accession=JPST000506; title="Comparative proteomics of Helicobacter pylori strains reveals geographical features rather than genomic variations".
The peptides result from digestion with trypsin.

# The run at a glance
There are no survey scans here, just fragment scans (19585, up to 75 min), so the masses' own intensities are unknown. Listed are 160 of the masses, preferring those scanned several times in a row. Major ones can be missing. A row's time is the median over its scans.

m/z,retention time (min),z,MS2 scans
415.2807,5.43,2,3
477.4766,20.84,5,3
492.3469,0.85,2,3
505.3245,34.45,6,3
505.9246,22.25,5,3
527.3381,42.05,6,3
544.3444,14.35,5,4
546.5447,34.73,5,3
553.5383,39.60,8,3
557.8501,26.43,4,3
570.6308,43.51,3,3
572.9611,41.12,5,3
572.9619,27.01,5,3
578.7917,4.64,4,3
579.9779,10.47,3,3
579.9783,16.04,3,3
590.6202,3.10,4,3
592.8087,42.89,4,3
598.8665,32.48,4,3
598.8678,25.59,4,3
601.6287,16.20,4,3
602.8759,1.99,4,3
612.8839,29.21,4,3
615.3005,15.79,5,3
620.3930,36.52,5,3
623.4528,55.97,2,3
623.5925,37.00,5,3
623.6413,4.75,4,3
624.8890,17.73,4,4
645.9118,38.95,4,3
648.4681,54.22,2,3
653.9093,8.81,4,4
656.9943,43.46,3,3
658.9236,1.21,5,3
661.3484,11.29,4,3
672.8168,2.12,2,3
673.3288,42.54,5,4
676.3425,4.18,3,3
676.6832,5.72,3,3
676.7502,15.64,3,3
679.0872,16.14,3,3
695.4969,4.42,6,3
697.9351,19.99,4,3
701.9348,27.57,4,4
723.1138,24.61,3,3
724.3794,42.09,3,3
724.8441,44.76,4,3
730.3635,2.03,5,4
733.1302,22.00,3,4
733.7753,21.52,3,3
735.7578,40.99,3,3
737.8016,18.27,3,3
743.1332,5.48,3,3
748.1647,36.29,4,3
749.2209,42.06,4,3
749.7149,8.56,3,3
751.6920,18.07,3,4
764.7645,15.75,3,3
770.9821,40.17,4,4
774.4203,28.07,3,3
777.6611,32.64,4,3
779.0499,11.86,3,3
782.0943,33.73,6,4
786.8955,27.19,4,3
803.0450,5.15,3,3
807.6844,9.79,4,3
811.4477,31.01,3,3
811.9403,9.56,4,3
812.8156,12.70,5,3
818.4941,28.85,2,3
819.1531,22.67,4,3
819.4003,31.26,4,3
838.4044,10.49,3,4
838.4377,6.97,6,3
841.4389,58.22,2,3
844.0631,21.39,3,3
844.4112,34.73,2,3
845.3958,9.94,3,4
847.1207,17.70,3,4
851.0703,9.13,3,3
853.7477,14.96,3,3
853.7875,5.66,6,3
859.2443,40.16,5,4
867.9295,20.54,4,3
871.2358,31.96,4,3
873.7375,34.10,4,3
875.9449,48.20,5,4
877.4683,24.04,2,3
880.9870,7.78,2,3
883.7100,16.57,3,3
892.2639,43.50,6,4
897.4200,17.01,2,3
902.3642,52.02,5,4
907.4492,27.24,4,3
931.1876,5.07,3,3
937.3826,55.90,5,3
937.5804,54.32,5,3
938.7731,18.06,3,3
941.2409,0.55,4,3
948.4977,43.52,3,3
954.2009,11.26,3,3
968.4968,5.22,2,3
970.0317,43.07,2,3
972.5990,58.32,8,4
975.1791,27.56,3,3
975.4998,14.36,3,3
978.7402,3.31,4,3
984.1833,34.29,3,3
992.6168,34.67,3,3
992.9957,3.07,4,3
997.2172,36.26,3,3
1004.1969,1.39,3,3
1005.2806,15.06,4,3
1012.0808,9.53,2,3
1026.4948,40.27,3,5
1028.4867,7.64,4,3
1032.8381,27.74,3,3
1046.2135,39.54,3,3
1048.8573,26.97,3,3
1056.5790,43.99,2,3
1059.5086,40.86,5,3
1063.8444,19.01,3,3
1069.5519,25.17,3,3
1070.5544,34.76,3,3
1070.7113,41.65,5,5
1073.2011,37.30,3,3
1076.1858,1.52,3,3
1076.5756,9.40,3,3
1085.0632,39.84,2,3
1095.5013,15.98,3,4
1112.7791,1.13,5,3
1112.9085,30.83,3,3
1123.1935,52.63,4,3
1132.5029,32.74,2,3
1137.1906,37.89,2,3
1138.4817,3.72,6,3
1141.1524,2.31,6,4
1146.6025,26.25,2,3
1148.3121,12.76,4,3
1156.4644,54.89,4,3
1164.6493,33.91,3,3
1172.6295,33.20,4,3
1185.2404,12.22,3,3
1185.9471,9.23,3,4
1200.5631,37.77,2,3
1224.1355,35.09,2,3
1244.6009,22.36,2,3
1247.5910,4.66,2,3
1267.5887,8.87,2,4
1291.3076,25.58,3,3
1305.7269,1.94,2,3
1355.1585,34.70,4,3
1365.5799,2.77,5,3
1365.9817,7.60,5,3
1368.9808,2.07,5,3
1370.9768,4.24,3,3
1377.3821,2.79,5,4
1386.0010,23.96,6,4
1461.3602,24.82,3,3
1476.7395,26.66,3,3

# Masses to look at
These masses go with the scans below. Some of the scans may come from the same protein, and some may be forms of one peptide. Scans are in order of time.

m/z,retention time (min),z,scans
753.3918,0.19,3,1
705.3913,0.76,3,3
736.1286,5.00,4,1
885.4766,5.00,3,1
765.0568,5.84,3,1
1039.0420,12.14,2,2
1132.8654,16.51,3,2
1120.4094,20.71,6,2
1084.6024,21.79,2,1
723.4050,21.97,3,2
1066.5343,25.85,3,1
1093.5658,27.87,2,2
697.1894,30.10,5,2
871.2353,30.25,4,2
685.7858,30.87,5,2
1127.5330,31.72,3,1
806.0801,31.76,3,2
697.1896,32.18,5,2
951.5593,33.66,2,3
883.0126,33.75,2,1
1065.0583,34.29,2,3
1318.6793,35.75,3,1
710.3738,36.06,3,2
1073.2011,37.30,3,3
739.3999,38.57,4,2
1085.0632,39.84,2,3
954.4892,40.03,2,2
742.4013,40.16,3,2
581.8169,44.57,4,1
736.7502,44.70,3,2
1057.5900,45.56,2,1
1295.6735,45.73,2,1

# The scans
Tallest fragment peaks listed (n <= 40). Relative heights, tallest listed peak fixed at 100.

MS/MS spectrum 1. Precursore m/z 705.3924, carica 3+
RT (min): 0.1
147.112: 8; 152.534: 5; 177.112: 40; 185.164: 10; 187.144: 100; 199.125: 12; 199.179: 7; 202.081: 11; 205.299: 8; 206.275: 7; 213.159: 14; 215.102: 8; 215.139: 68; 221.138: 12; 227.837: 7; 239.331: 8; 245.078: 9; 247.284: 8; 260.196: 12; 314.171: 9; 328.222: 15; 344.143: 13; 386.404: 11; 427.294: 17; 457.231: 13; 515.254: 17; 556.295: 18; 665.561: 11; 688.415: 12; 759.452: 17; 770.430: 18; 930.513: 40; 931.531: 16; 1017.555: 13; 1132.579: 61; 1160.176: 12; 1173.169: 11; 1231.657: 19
Peak identities: 147.112 (y_1); 260.196 (y_2); 759.452 (y_7); 930.513 (y_9); 1017.555 (y_10); 1132.579 (y_11); 1231.657 (y_12); 215.139 (b_2); 328.222 (b_3); 427.294 (b_4); 770.430 (b_7); 187.144 (a_2); 185.164 (int(LV-CO)); 202.081 (int(NS)); 213.159 (int(LV)); 215.102 (int(VD)); 245.078 (int(DE)); 314.171 (int(VVD)); 344.143 (int(VDE)); 457.231 (int(VDEI))
Best hit: TILVVDEIVDSGNSLEAVLK (99%)

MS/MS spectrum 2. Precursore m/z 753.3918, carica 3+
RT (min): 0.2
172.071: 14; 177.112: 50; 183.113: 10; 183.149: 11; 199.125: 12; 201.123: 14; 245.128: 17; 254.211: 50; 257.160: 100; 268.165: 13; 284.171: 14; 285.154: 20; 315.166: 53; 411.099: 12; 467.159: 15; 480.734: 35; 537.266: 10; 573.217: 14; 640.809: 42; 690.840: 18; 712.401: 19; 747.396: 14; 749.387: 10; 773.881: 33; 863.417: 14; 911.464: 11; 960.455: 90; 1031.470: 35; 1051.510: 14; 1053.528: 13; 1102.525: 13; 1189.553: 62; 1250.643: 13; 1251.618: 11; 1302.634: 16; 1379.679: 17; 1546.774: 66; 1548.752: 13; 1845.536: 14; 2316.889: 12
Peak identities: 284.171 (y_2); 960.455 (y_8); 480.734 (y_8^2); 1031.470 (y_9); 1102.525 (y_10); 1189.553 (y_11); 1302.634 (y_12); 1546.774 (y_14); 773.881 (y_14^2); 172.071 (b_1); 285.154 (b_2); 712.401 (b_6); 257.160 (a_2); 747.396 (precursor-H2O^3); 183.113 (int(IS-H2O)); 201.123 (int(IS)); 245.128 (int(PF)); 315.166 (int(SLN))
Best hit: (cam)-NISLNIPFISAAMDTVTEHK (40%); none of these (60%)

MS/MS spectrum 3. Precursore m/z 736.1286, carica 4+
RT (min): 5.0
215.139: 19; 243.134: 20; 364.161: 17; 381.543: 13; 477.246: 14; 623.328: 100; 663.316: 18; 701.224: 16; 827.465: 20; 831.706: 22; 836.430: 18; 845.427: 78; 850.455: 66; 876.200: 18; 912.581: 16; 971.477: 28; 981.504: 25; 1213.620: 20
Peak identities: 971.477 (y_8); 1213.620 (y_10); 845.427 (y_14^2); 623.328 (b_5); 850.455 (b_7); 981.504 (b_8); 477.246 (y_8-H2O^2); 836.430 (y_14-H2O^2); 215.139 (int(LE-CO)); 243.134 (int(LE)); 364.161 (int(PEH))
Best hit: (cam)-HPFIAINMSAIPEHLLESELFGYQK (25%); H(cam)PFIAINMSAIPEHLLESELFGYQK (10%); none of these (65%)
Positional isomers that this scan does not fully resolve.

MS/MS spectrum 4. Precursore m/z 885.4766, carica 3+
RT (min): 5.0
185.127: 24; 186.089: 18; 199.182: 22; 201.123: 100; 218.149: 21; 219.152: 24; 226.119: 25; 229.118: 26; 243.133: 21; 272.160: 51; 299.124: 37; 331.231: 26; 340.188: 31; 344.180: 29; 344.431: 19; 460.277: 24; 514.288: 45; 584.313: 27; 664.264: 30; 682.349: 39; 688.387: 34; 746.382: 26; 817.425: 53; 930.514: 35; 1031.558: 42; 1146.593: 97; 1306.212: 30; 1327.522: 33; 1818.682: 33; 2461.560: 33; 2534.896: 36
Peak identities: 218.149 (y_2); 331.231 (y_3); 460.277 (y_4); 688.387 (y_6); 817.425 (y_7); 930.514 (y_8); 1031.558 (y_9); 1146.593 (y_10); 201.123 (b_2); 272.160 (b_3); 514.288 (b_5); 185.127 (int(IA)); 229.118 (int(EV)); 243.133 (int(LE)); 340.188 (int(PLE)); 344.180 (int(TLE))
Best hit: SIALELSPLEVQDIDTLEDLELAK (90%)

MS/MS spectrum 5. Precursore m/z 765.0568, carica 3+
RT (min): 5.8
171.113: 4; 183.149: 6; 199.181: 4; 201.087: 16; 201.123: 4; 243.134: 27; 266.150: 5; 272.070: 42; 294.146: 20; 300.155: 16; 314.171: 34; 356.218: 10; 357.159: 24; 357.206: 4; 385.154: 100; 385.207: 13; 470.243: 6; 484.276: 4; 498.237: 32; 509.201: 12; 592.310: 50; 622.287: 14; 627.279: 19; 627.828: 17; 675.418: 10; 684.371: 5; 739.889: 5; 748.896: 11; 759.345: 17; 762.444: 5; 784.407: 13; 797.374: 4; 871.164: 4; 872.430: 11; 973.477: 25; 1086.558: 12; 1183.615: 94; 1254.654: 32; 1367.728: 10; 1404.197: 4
Peak identities: 509.201 (y_4); 622.287 (y_5); 759.345 (y_6); 872.430 (y_7); 973.477 (y_8); 1086.558 (y_9); 1183.615 (y_10); 592.310 (y_10^2); 272.070 (b_2); 385.154 (b_3); 498.237 (b_4); 627.279 (b_5); 357.159 (a_3); 470.243 (a_4); 201.087 (int(EA)); 201.123 (int(LS)); 243.134 (int(LE)); 314.171 (int(LEA)); 356.218 (int(LLE)); 385.207 (int(LEAA)); 675.418 (int(PITLHL))
Best hit: (pyro)-QC(cam)LLEAAELVPITLHLSC(cam)DK (99%)

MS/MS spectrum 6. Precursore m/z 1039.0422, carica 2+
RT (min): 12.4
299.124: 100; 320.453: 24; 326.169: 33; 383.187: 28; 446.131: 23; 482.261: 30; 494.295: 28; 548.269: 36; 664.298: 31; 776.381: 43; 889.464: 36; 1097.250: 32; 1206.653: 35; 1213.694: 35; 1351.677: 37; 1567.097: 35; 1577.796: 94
Peak identities: 548.269 (y_5); 776.381 (y_7); 889.464 (y_8); 1577.796 (y_14); 326.169 (b_3-H2O); 482.261 (b_5-H2O)
Best hit: ETLGVIEEGLFLLDSDAQK (90%)

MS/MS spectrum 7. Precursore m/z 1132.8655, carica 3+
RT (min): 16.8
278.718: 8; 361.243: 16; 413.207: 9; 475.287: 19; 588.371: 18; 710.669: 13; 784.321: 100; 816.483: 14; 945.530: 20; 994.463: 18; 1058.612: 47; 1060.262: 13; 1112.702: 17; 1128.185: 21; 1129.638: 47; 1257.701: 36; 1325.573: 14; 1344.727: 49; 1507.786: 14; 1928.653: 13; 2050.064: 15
Peak identities: 361.243 (y_3); 475.287 (y_4); 588.371 (y_5); 816.483 (y_7); 945.530 (y_8); 1058.612 (y_9); 1129.638 (y_10); 1257.701 (y_11); 1344.727 (y_12); 1507.786 (y_13); 784.321 (b_6); 994.463 (b_8); 1325.573 (b_11)
Best hit: DYDRYAPLSDENTTM(ox)TYSQALEEVLNTLK (90%)

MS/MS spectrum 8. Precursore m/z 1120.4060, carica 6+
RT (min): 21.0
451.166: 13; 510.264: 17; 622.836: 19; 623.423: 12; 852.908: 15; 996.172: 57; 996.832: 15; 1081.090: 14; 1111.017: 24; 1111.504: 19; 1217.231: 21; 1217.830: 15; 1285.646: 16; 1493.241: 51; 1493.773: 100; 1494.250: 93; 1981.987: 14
Peak identities: no ion series assigned
Best hit: unassigned

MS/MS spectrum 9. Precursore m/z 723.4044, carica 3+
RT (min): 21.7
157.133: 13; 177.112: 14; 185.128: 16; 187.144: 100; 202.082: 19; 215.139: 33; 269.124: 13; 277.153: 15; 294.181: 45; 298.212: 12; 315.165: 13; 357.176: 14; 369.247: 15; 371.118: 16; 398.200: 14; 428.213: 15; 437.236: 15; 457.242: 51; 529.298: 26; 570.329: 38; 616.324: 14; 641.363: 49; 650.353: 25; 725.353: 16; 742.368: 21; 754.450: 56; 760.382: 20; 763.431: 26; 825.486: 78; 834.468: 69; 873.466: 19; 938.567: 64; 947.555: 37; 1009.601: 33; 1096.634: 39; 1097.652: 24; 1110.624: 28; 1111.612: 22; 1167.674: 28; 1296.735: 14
Peak identities: 294.181 (y_2); 457.242 (y_3); 570.329 (y_4); 641.363 (y_5); 754.450 (y_6); 825.486 (y_7); 938.567 (y_8); 1009.601 (y_9); 1096.634 (y_10); 1167.674 (y_11); 215.139 (b_2); 529.298 (b_5); 616.324 (b_6); 760.382 (b_8); 873.466 (b_9); 277.153 (y_2-NH3); 398.200 (b_4-H2O); 742.368 (b_8-H2O); 187.144 (a_2); 157.133 (int(AL-CO)); 185.128 (int(AL)); 202.082 (int(SN)); 298.212 (int(LAL)); 315.165 (int(ISN)); 369.247 (int(ALAL))
Best hit: TISNLSSGIQASALALALYFK (99%)

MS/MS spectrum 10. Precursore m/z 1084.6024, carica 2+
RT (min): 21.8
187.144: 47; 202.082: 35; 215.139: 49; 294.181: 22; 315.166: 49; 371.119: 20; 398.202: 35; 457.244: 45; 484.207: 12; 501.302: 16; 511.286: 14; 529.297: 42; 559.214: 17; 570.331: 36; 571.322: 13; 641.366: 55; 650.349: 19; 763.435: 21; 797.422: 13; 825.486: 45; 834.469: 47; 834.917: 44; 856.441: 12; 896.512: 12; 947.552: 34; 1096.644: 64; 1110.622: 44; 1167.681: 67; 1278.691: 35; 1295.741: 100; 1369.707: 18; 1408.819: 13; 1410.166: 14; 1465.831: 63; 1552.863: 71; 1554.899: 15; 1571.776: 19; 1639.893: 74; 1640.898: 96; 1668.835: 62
The same neutral mass as scan 9, in a different charge state and at about the same time. Shared peaks include that scan's b_5, y_2, y_3, y_4, y_5, y_7, y_10 and y_11.
Peak identities: 294.181 (y_2); 457.244 (y_3); 570.331 (y_4); 641.366 (y_5); 825.486 (y_7); 1096.644 (y_10); 1167.681 (y_11); 1295.741 (y_12); 1408.819 (y_13); 1465.831 (y_14); 1552.863 (y_15); 1639.893 (y_16); 215.139 (b_2); 529.297 (b_5); 1278.691 (y_12-NH3); 398.202 (b_4-H2O); 511.286 (b_5-H2O); 856.441 (b_9-NH3); 187.144 (a_2); 501.302 (a_5); 202.082 (int(SN)); 315.166 (int(ISN)); 1640.898 (y_16 isotope)
Best hit: TISNLSSGIQASALALALYFK (99%)

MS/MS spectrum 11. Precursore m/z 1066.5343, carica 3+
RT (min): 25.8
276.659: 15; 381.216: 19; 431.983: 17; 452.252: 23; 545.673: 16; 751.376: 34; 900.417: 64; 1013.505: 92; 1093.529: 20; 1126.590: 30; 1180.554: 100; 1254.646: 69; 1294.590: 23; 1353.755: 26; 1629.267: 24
Peak identities: 381.216 (y_3); 452.252 (y_4); 751.376 (y_7); 1093.529 (y_10); 1180.554 (y_11); 900.417 (b_8); 1013.505 (b_9); 1126.590 (b_10); 1254.646 (b_11)
Best hit: AHSNVYDLLLQVM(ox)DNATLSDNLGNQASFK selected as M+3 (85%); AHSNVYDLLLQVM(ox)DN(deam)ATLSDNLGNQASFK selected as M+2 (5%)
Either deamidation, or the instrument picked a heavier isotope.

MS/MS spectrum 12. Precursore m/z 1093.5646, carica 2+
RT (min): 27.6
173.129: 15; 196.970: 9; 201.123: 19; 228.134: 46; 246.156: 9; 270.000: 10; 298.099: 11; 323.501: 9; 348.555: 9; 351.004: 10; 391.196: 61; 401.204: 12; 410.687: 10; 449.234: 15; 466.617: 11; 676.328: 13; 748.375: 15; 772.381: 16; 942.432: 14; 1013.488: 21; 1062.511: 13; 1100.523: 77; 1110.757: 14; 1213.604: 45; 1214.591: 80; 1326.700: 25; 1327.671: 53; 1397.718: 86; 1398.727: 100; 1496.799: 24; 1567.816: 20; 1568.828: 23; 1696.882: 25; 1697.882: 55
Peak identities: 246.156 (y_2); 748.375 (y_6); 942.432 (y_7); 1013.488 (y_8); 1100.523 (y_9); 1213.604 (y_10); 1326.700 (y_11); 1397.718 (y_12); 1496.799 (y_13); 1567.816 (y_14); 1696.882 (y_15); 228.134 (b_2); 391.196 (b_3); 772.381 (b_7-NH3); 173.129 (int(IS-CO)); 201.123 (int(IS)); 1398.727 (y_12 isotope); 1568.828 (y_14 isotope)
Best hit: LNYVEAVALISAH(cam)IMEEAR (70%); none of these (30%)

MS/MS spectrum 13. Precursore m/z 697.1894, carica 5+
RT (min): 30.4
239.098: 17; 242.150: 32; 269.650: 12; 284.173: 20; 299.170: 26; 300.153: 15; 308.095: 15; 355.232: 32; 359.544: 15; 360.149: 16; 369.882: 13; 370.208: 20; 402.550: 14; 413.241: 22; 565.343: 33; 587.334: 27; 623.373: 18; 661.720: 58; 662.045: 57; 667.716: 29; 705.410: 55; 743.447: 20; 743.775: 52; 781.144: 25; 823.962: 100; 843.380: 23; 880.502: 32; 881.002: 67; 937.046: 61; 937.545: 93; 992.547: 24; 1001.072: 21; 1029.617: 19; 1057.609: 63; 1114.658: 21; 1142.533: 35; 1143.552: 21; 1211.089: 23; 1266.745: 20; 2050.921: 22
Peak identities: 284.173 (y_2); 565.343 (y_5); 1266.745 (y_11); 823.962 (y_14^2); 880.502 (y_15^2); 587.334 (y_15^3); 937.046 (y_16^2); 1001.072 (y_17^2); 667.716 (y_17^3); 1057.609 (y_18^2); 705.410 (y_18^3); 299.170 (b_3); 370.208 (b_4); 843.380 (b_8); 1142.533 (b_11); 992.547 (y_17-NH3^2); 242.150 (int(IQ)); 300.153 (int(LGE)); 355.232 (int(IIQ)); 413.241 (int(LGEL)); 881.002 (y_15^2 isotope); 937.545 (y_16^2 isotope)
Best hit: GIQAQETDLGELIIQLINEHPVH(cam)IVVPAIHK (30%); GIQAQETDLGELIIQLINEH(cam)PVHIVVPAIHK (5%); none of these (65%)
Positional isomers that this scan does not fully resolve.

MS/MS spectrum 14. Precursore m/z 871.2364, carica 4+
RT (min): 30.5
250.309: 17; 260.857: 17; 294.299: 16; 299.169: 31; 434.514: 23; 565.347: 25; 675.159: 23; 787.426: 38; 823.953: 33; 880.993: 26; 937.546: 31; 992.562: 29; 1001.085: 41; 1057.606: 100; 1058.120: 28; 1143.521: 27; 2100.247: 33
Peak identities: 565.347 (y_5); 823.953 (y_14^2); 1057.606 (y_18^2); 299.169 (b_3); 992.562 (y_17-NH3^2)
Best hit: GIQAQETDLGELIIQLINEHPVH(cam)IVVPAIHK (20%); GIQAQETDLGELIIQLINEH(cam)PVHIVVPAIHK (15%); none of these (65%)
Positional isomers that this scan does not fully resolve.

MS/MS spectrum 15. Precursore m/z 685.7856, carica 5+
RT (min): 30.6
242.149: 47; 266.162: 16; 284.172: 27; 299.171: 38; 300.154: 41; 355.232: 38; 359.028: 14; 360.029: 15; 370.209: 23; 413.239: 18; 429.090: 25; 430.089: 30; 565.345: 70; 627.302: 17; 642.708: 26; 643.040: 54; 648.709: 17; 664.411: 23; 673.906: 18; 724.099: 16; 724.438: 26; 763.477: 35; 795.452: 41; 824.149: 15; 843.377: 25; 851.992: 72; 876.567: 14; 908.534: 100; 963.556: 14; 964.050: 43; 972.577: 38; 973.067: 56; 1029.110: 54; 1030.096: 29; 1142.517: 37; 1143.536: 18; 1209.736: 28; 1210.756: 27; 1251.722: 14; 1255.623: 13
Peak identities: 284.172 (y_2); 565.345 (y_5); 664.411 (y_6); 763.477 (y_7); 876.567 (y_8); 1209.736 (y_11); 673.906 (y_12^2); 795.452 (y_14^2); 851.992 (y_15^2); 908.534 (y_16^2); 972.577 (y_17^2); 648.709 (y_17^3); 1029.110 (y_18^2); 724.099 (y_19^3); 299.171 (b_3); 370.209 (b_4); 627.302 (b_6); 843.377 (b_8); 1142.517 (b_11); 1255.623 (b_12); 266.162 (y_2-H2O); 963.556 (y_17-H2O^2); 964.050 (y_17-NH3^2); 242.149 (int(IQ)); 300.154 (int(LGE)); 355.232 (int(IIQ)); 413.239 (int(LGEL)); 724.438 (y_19^3 isotope)
Best hit: GIQAQETDLGELIIQLINEHPVHIVVPAIHK (99%)

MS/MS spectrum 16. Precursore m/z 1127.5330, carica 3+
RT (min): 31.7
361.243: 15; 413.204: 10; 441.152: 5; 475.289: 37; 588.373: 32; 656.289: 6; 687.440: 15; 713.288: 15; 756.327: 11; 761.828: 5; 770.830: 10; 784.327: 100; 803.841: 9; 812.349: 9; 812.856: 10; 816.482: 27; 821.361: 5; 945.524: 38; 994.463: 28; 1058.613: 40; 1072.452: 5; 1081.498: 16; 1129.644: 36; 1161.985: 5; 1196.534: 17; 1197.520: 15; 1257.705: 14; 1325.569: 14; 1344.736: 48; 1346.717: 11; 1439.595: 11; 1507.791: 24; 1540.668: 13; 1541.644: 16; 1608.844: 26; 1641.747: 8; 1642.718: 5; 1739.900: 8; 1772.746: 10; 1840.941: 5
Compared with scan 7, this peptide measures about 16.00 Da lighter. Shared peaks include scan 7's y_5, y_7, y_8, y_9, y_10, y_11, y_12 and y_13.
Peak identities: 361.243 (y_3); 475.289 (y_4); 588.373 (y_5); 687.440 (y_6); 816.482 (y_7); 945.524 (y_8); 1058.613 (y_9); 1129.644 (y_10); 1257.705 (y_11); 1344.736 (y_12); 1507.791 (y_13); 1608.844 (y_14); 1739.900 (y_15); 1840.941 (y_16); 713.288 (b_5); 784.327 (b_6); 994.463 (b_8); 1081.498 (b_9); 1196.534 (b_10); 1325.569 (b_11); 1439.595 (b_12); 1540.668 (b_13); 770.830 (b_13^2); 821.361 (b_14^2); 1772.746 (b_15); 1161.985 (b_20^2); 761.828 (b_13-H2O^2); 812.349 (b_14-H2O^2); 756.327 (a_6); 413.204 (int(PLSD)); 656.289 (int(PLSDEN)); 812.856 (b_14-H2O^2 isotope)
Best hit: DYDRYAPLSDENTTMTYSQALEEVLNTLK (99%)

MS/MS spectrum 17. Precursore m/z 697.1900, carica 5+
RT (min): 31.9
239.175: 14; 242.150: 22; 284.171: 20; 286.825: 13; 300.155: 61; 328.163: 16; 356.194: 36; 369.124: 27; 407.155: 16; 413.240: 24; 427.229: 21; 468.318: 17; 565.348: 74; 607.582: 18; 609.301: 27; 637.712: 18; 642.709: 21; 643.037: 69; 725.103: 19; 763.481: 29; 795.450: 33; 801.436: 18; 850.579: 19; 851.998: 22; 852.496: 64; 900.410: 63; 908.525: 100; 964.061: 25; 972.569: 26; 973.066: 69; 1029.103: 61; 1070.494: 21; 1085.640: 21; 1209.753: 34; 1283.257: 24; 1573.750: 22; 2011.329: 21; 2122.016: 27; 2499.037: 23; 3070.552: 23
Peak identities: 284.171 (y_2); 565.348 (y_5); 763.481 (y_7); 1209.753 (y_11); 795.450 (y_14^2); 851.998 (y_15^2); 908.525 (y_16^2); 972.569 (y_17^2); 1029.103 (y_18^2); 1085.640 (y_19^2); 356.194 (b_3); 427.229 (b_4); 900.410 (b_8); 1070.494 (b_10); 964.061 (y_17-NH3^2); 1283.257 (y_23-NH3^2); 242.150 (int(IQ)); 300.155 (int(LGE)); 328.163 (int(QAQ)); 413.240 (int(LGEL)); 468.318 (int(LIIQ))
Best hit: (cam)-GIQAQETDLGELIIQLINEHPVHIVVPAIHK (40%); none of these (60%)

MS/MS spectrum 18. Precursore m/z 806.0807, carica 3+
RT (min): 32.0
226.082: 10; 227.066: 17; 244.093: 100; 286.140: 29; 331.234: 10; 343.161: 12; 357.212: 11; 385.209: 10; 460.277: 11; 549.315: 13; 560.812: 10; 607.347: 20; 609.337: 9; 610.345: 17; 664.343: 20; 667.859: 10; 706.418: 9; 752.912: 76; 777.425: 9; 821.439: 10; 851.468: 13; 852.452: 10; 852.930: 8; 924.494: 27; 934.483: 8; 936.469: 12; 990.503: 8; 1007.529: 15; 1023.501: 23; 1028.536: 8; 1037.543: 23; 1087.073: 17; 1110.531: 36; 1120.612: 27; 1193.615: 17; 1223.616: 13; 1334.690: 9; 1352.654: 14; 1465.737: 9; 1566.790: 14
Peak identities: 331.234 (y_3); 460.277 (y_4); 607.347 (y_5); 706.418 (y_6); 821.439 (y_7); 936.469 (y_8); 1023.501 (y_9); 1110.531 (y_10); 1223.616 (y_11); 1352.654 (y_12); 1465.737 (y_13); 1566.790 (y_14); 1037.543 (y_19^2); 1087.073 (y_20^2); 244.093 (b_2); 343.161 (b_3); 1193.615 (b_11); 1028.536 (y_19-H2O^2); 226.082 (b_2-H2O); 227.066 (b_2-NH3); 357.212 (int(VSGL))
Best hit: DQVSGLLHTIELSSDDVFEAIK (99%)

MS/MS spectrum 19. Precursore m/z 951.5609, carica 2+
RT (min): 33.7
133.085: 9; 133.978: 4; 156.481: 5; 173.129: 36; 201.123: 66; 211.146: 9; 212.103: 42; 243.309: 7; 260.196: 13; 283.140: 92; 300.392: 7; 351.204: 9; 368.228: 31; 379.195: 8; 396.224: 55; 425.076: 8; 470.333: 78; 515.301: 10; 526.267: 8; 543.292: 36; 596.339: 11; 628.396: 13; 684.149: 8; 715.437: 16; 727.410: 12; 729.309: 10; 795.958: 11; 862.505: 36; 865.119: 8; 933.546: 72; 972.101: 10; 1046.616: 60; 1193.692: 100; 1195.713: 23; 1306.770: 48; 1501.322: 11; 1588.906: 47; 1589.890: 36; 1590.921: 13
Peak identities: 260.196 (y_2); 470.333 (y_4); 628.396 (y_6); 715.437 (y_7); 862.505 (y_8); 933.546 (y_9); 1046.616 (y_10); 1193.692 (y_11); 1306.770 (y_12); 1588.906 (y_15); 201.123 (b_2); 596.339 (b_6); 515.301 (y_10-NH3^2); 173.129 (a_2); 211.146 (int(LP)); 212.103 (int(PN)); 283.140 (int(PNA)); 396.224 (int(LPNA)); 543.292 (int(PNAIF))
Best hit: SLLPNAIFIAFSGTPLLK (99%)

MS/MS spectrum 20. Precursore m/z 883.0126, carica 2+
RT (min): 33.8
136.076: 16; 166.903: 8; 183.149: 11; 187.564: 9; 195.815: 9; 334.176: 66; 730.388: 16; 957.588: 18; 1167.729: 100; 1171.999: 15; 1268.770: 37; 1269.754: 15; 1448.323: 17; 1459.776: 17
Peak identities: 957.588 (y_9); 1167.729 (y_11); 1268.770 (y_12); 334.176 (b_3); 136.076 (immonium Y)
Best hit: YGIYTPIASELALLLK (90%)

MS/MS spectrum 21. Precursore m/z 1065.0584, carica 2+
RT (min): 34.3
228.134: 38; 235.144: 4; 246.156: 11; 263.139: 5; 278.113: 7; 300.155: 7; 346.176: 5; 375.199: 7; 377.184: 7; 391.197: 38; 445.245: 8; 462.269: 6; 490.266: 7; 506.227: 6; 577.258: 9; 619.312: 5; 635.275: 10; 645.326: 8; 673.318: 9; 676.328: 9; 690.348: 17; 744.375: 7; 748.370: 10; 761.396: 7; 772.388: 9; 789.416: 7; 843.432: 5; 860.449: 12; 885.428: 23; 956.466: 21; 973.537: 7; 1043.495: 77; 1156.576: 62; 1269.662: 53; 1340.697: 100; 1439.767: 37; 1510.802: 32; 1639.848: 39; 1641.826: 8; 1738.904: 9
Peak identities: 246.156 (y_2); 375.199 (y_3); 635.275 (y_5); 748.370 (y_6); 885.428 (y_7); 956.466 (y_8); 1043.495 (y_9); 1156.576 (y_10); 1269.662 (y_11); 1340.697 (y_12); 1439.767 (y_13); 1510.802 (y_14); 1639.848 (y_15); 1738.904 (y_16); 228.134 (b_2); 391.197 (b_3); 490.266 (b_4); 619.312 (b_5); 690.348 (b_6); 789.416 (b_7); 860.449 (b_8); 973.537 (b_9); 673.318 (b_6-NH3); 772.388 (b_7-NH3); 843.432 (b_8-NH3); 462.269 (a_4); 235.144 (int(YV-CO)); 263.139 (int(YV)); 278.113 (int(NY)); 300.155 (int(VEA)); 377.184 (int(NYV)); 506.227 (int(NYVE))
Best hit: LNYVEAVALISAHIMEEAR (99%)

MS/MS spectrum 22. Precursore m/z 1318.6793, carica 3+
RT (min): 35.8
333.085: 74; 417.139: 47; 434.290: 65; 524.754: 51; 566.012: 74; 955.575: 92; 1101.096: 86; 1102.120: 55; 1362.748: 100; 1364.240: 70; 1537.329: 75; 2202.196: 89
Peak identities: 955.575 (y_9); 1101.096 (y_21^2); 1362.748 (y_26^2); 333.085 (b_3)
Best hit: GC(cam)DYATDVLSFPLEAIPHTPLGSVVINMPLAQTNALK selected as M+1 (60%); none of these (40%)

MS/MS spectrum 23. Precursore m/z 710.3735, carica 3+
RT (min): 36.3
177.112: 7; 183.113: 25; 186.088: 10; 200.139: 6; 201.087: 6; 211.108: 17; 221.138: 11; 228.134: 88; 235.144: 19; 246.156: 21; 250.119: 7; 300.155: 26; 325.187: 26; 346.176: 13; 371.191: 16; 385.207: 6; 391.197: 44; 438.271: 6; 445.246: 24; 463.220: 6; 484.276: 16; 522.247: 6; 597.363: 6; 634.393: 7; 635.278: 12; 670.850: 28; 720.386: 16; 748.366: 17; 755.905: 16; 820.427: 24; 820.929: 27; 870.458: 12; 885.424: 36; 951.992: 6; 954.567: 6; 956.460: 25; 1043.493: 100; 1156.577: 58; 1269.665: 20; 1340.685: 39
The same neutral mass as scan 21, at another charge, but 2 min later. Shared peaks include scan 21's y_2, y_5, y_6, y_7, y_8, y_9, y_10 and y_11.
Peak identities: 246.156 (y_2); 635.278 (y_5); 748.366 (y_6); 885.424 (y_7); 956.460 (y_8); 1043.493 (y_9); 522.247 (y_9^2); 1156.577 (y_10); 1269.665 (y_11); 670.850 (y_12^2); 720.386 (y_13^2); 755.905 (y_14^2); 820.427 (y_15^2); 228.134 (b_2); 391.197 (b_3); 211.108 (b_2-NH3); 200.139 (a_2); 201.087 (int(EA)); 300.155 (int(VEA)); 371.191 (int(EAVA)); 463.220 (int(YVEA)); 820.929 (y_15^2 isotope)
Best hit: LNYVEAVALISAHIMEEAR (99%)

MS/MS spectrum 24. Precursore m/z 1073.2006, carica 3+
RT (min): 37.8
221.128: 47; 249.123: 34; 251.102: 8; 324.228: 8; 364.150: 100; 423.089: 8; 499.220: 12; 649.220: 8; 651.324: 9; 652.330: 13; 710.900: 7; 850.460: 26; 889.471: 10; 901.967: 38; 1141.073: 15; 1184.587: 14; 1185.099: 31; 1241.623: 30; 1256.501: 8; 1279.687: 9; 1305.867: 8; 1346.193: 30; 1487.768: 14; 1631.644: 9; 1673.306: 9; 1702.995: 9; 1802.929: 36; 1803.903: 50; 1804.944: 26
Peak identities: 652.330 (y_5); 850.460 (y_7); 1279.687 (y_11); 1487.768 (y_13); 1802.929 (y_16); 901.967 (y_16^2); 1141.073 (y_20^2); 1346.193 (y_24^2); 249.123 (b_2); 364.150 (b_3); 221.128 (a_2); 324.228 (int(PIL))
Best hit: TFDYPILSSDLYPFAAHNMAIVVNDYLK (90%)

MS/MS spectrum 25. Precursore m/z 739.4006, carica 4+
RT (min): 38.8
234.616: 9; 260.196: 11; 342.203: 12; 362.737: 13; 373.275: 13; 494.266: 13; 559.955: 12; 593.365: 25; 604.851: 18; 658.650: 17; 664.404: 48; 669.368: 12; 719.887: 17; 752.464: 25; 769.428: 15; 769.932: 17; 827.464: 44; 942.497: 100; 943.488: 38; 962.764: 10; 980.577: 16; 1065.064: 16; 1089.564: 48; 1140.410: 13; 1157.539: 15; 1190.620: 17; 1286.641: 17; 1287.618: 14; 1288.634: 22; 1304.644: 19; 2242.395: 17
Peak identities: 260.196 (y_2); 373.275 (y_3); 593.365 (y_5); 664.404 (y_6); 827.464 (y_7); 942.497 (y_8); 1089.564 (y_9); 1190.620 (y_10); 1304.644 (y_11); 752.464 (b_7); 980.577 (b_9); 604.851 (b_11^2); 669.368 (b_12^2); 719.887 (b_13^2); 769.428 (b_14^2); 1286.641 (y_11-H2O); 1287.618 (y_11-NH3); 342.203 (int(ILD)); 769.932 (b_14^2 isotope)
Best hit: DKKPAVILDLDETVLNTFDYAGYLIK (99%)

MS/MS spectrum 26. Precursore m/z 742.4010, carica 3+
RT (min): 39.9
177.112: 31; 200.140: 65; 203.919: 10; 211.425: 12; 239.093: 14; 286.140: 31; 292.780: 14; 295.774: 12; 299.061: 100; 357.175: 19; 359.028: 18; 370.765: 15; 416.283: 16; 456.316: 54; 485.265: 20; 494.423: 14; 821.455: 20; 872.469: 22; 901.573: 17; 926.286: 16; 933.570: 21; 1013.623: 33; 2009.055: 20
Peak identities: no ion series assigned
Best hit: none found

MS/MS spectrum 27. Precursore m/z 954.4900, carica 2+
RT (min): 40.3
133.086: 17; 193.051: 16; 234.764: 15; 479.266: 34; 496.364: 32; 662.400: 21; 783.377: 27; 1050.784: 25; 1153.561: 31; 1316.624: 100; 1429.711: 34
Peak identities: 783.377 (y_6); 1153.561 (y_9); 1316.624 (y_10); 1429.711 (y_11); 479.266 (b_4)
Best hit: DLLHLYLQEFEANFR (90%)

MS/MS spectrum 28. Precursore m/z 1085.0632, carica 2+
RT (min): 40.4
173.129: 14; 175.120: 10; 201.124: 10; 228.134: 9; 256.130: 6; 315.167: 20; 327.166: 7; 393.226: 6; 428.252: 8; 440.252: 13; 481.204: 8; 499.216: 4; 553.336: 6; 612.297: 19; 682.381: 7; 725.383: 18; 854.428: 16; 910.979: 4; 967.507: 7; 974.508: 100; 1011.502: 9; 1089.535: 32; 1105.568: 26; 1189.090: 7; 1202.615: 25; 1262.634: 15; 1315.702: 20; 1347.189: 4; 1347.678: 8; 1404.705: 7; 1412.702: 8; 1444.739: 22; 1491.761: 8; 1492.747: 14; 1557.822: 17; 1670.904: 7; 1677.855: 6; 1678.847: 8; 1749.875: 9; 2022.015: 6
Peak identities: 175.120 (y_1); 393.226 (y_3); 974.508 (y_8); 1089.535 (y_9); 1202.615 (y_10); 1315.702 (y_11); 1444.739 (y_12); 1557.822 (y_13); 1670.904 (y_14); 499.216 (b_6); 612.297 (b_7); 725.383 (b_8); 854.428 (b_9); 967.507 (b_10); 481.204 (b_6-H2O); 228.134 (int(NI)); 256.130 (int(PAS)); 327.166 (int(PASA)); 440.252 (int(PASAL)); 553.336 (int(PASALL))
Best hit: GDPASALLEILDPEQNIAFR (90%)
Probable co-eluting peptide: SLNLEGIFNQLSNAAWSGNKPYELEWLR, charge 3, m/z 1083.88; its peaks: 201.124 (b_2); 315.167 (b_3); 428.252 (b_4); 1105.568 (y_8); 1491.761 (y_12)

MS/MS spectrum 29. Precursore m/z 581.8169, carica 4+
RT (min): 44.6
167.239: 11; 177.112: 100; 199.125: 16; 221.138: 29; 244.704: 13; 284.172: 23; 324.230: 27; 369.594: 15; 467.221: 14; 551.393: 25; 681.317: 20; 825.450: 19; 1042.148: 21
Peak identities: 284.172 (y_2); 681.317 (y_10^2); 551.393 (b_5); 825.450 (b_14^2); 324.230 (int(PLL))
Best hit: KVPLLVVDVWEHAYYIDHK (60%); none of these (40%)

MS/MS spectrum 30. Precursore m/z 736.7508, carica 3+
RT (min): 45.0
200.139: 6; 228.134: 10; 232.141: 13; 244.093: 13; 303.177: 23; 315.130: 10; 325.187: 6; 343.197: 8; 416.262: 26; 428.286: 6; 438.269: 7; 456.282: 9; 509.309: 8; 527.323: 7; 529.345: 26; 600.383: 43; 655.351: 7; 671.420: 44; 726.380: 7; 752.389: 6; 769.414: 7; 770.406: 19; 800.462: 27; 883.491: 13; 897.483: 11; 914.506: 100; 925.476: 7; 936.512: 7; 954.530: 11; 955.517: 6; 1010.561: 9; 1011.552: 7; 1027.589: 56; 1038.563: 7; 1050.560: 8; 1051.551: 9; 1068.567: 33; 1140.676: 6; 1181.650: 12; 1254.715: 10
Peak identities: 232.141 (y_2); 303.177 (y_3); 416.262 (y_4); 529.345 (y_5); 600.383 (y_6); 671.420 (y_7); 800.462 (y_8); 914.506 (y_9); 1027.589 (y_10); 1140.676 (y_11); 1254.715 (y_12); 343.197 (b_4); 456.282 (b_5); 527.323 (b_6); 770.406 (b_9); 883.491 (b_10); 954.530 (b_11); 1068.567 (b_12); 1181.650 (b_13); 897.483 (y_9-NH3); 1010.561 (y_10-NH3); 325.187 (b_4-H2O); 438.269 (b_5-H2O); 509.309 (b_6-H2O); 752.389 (b_9-H2O); 936.512 (b_11-H2O); 1050.560 (b_12-H2O); 1051.551 (b_12-NH3); 428.286 (a_5); 200.139 (int(NI-CO)); 228.134 (int(NI)); 244.093 (int(NE)); 315.130 (int(NEA))
Best hit: LTAGLAGADLANIINEAALLAGR (99%)

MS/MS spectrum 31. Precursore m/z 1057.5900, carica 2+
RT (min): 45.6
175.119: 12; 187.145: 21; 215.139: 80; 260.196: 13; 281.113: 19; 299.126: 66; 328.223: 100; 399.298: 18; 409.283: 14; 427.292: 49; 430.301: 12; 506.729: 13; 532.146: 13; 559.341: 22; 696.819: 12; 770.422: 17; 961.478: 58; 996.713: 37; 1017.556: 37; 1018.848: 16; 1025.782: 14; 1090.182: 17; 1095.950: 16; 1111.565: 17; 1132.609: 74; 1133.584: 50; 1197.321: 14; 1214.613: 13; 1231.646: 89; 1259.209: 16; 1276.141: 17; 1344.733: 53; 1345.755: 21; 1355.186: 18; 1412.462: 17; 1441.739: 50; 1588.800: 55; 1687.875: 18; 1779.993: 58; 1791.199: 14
Same neutral mass as scan 1, in a different charge state, but 45 min later. Shared peaks include that scan's b_2, b_3, b_4, b_7, y_2, y_10 and y_12.
Peak identities: 260.196 (y_2); 430.301 (y_4); 559.341 (y_5); 1017.556 (y_10); 1231.646 (y_12); 1344.733 (y_13); 1588.800 (y_15); 1687.875 (y_16); 215.139 (b_2); 328.223 (b_3); 427.292 (b_4); 770.422 (b_7); 1214.613 (y_12-NH3); 409.283 (b_4-H2O); 187.145 (a_2); 399.298 (a_4)
Best hit: TILVVDEIVDSGNSLEAVLK (90%)

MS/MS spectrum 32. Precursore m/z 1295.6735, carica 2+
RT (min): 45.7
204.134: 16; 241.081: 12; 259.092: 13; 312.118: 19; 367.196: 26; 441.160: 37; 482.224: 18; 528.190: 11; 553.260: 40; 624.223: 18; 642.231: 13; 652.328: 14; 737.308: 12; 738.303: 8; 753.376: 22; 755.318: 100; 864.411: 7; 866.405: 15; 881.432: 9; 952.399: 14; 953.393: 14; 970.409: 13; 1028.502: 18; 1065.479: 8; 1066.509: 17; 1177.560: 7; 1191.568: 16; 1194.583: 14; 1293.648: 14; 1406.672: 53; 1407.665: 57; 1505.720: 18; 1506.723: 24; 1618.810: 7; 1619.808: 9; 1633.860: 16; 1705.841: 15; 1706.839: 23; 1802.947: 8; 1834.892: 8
Peak identities: 866.405 (y_8); 1066.509 (y_10); 1194.583 (y_11); 1293.648 (y_12); 1633.860 (y_15); 1177.560 (y_11-NH3)
Best hit: SLSEIEANINILVQSISDTSESIK (60%); none of these (40%)

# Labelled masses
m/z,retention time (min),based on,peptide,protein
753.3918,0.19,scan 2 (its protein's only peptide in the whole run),(cam)-NISLNIPFISAAMDTVTEHK (only a guess),"a variant or close relative of guaB, if the peptide is right (rests on one peptide)"
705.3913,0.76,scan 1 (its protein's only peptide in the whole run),TILVVDEIVDSGNSLEAVLK,Nicotinate phosphoribosyltransferase (A0A2A6T1S7) (rests on one peptide)
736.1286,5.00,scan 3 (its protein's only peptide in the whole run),(cam)-HPFIAINMSAIPEHLLESELFGYQK (only a guess),"flgR, if the peptide is right (rests on one peptide)"
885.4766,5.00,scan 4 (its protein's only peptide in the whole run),SIALELSPLEVQDIDTLEDLELAK,Pseudaminic acid cytidylyltransferase (A0AAX0RIL1) (rests on one peptide)
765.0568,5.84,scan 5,(pyro)-QC(cam)LLEAAELVPITLHLSC(cam)DK,a variant or close relative of Exonuclease (A0A377RM10)
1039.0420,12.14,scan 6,ETLGVIEEGLFLLDSDAQK,Anaphase-promoting protein (A0A7Z6UYW7)
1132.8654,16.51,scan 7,DYDRYAPLSDENTTM(ox)TYSQALEEVLNTLK,a variant or close relative of M3 family oligoendopeptidase (A0A7K1NZH6)
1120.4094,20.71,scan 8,unassigned,-
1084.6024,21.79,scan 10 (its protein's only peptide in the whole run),TISNLSSGIQASALALALYFK,coaBC (rests on one peptide)
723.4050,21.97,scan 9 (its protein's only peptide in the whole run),TISNLSSGIQASALALALYFK,coaBC (rests on one peptide)
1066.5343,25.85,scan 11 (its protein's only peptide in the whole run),AHSNVYDLLLQVM(ox)DNATLSDNLGNQASFK selected as M+3,Chaperone protein ClpB (A0A438PS07) (rests on one peptide)
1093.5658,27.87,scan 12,LNYVEAVALISAH(cam)IMEEAR (uncertain),"ureA, if the peptide is right"
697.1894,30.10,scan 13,GIQAQETDLGELIIQLINEHPVH(cam)IVVPAIHK (only a guess),"Iron-sulfur cluster-binding protein (A0A438W3E0), if the peptide is right"
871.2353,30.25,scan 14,GIQAQETDLGELIIQLINEHPVH(cam)IVVPAIHK (only a guess),"Iron-sulfur cluster-binding protein (A0A438W3E0), if the peptide is right"
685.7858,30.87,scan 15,GIQAQETDLGELIIQLINEHPVHIVVPAIHK,Iron-sulfur cluster-binding protein (A0A438W3E0)
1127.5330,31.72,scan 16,DYDRYAPLSDENTTMTYSQALEEVLNTLK,a variant or close relative of M3 family oligoendopeptidase (A0A7K1NZH6)
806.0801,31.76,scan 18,DQVSGLLHTIELSSDDVFEAIK,mreB
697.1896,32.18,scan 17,(cam)-GIQAQETDLGELIIQLINEHPVHIVVPAIHK (only a guess),"Iron-sulfur cluster-binding protein (A0A438W3E0), if the peptide is right"
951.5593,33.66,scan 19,SLLPNAIFIAFSGTPLLK,Type I restriction enzyme endonuclease subunit (A0A496JFZ8)
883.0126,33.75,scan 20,YGIYTPIASELALLLK,gpsA
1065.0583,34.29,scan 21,LNYVEAVALISAHIMEEAR,ureA
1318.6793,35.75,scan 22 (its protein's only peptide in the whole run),GC(cam)DYATDVLSFPLEAIPHTPLGSVVINMPLAQTNALK selected as M+1 (uncertain),"ybeY, if the peptide is right (rests on one peptide)"
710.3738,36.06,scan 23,LNYVEAVALISAHIMEEAR,ureA
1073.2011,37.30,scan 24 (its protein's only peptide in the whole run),TFDYPILSSDLYPFAAHNMAIVVNDYLK,tolB (rests on one peptide)
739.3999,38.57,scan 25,DKKPAVILDLDETVLNTFDYAGYLIK,"5'-nucleotidase, lipoprotein e(P4) family (A0ABD7CDB6)"
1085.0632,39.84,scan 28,GDPASALLEILDPEQNIAFR,lon
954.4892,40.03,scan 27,DLLHLYLQEFEANFR,Exonuclease (A0A377RM10)
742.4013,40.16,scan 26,unassigned,-
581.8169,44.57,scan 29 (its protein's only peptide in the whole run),KVPLLVVDVWEHAYYIDHK (uncertain),"Superoxide dismutase (A0AAC8MZT1), if the peptide is right (rests on one peptide)"
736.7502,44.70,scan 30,LTAGLAGADLANIINEAALLAGR,ftsH
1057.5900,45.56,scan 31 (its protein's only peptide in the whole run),TILVVDEIVDSGNSLEAVLK,Nicotinate phosphoribosyltransferase (A0A2A6T1S7) (rests on one peptide)
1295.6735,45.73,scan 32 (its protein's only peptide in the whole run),SLSEIEANINILVQSISDTSESIK (uncertain),"Chemotaxis protein (A0A518YGP1), if the peptide is right (rests on one peptide)"

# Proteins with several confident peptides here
- Scans 5 and 27: 2 peptides of Exonuclease (NCTC13094_00306, A0A377RM10) or of its close relatives.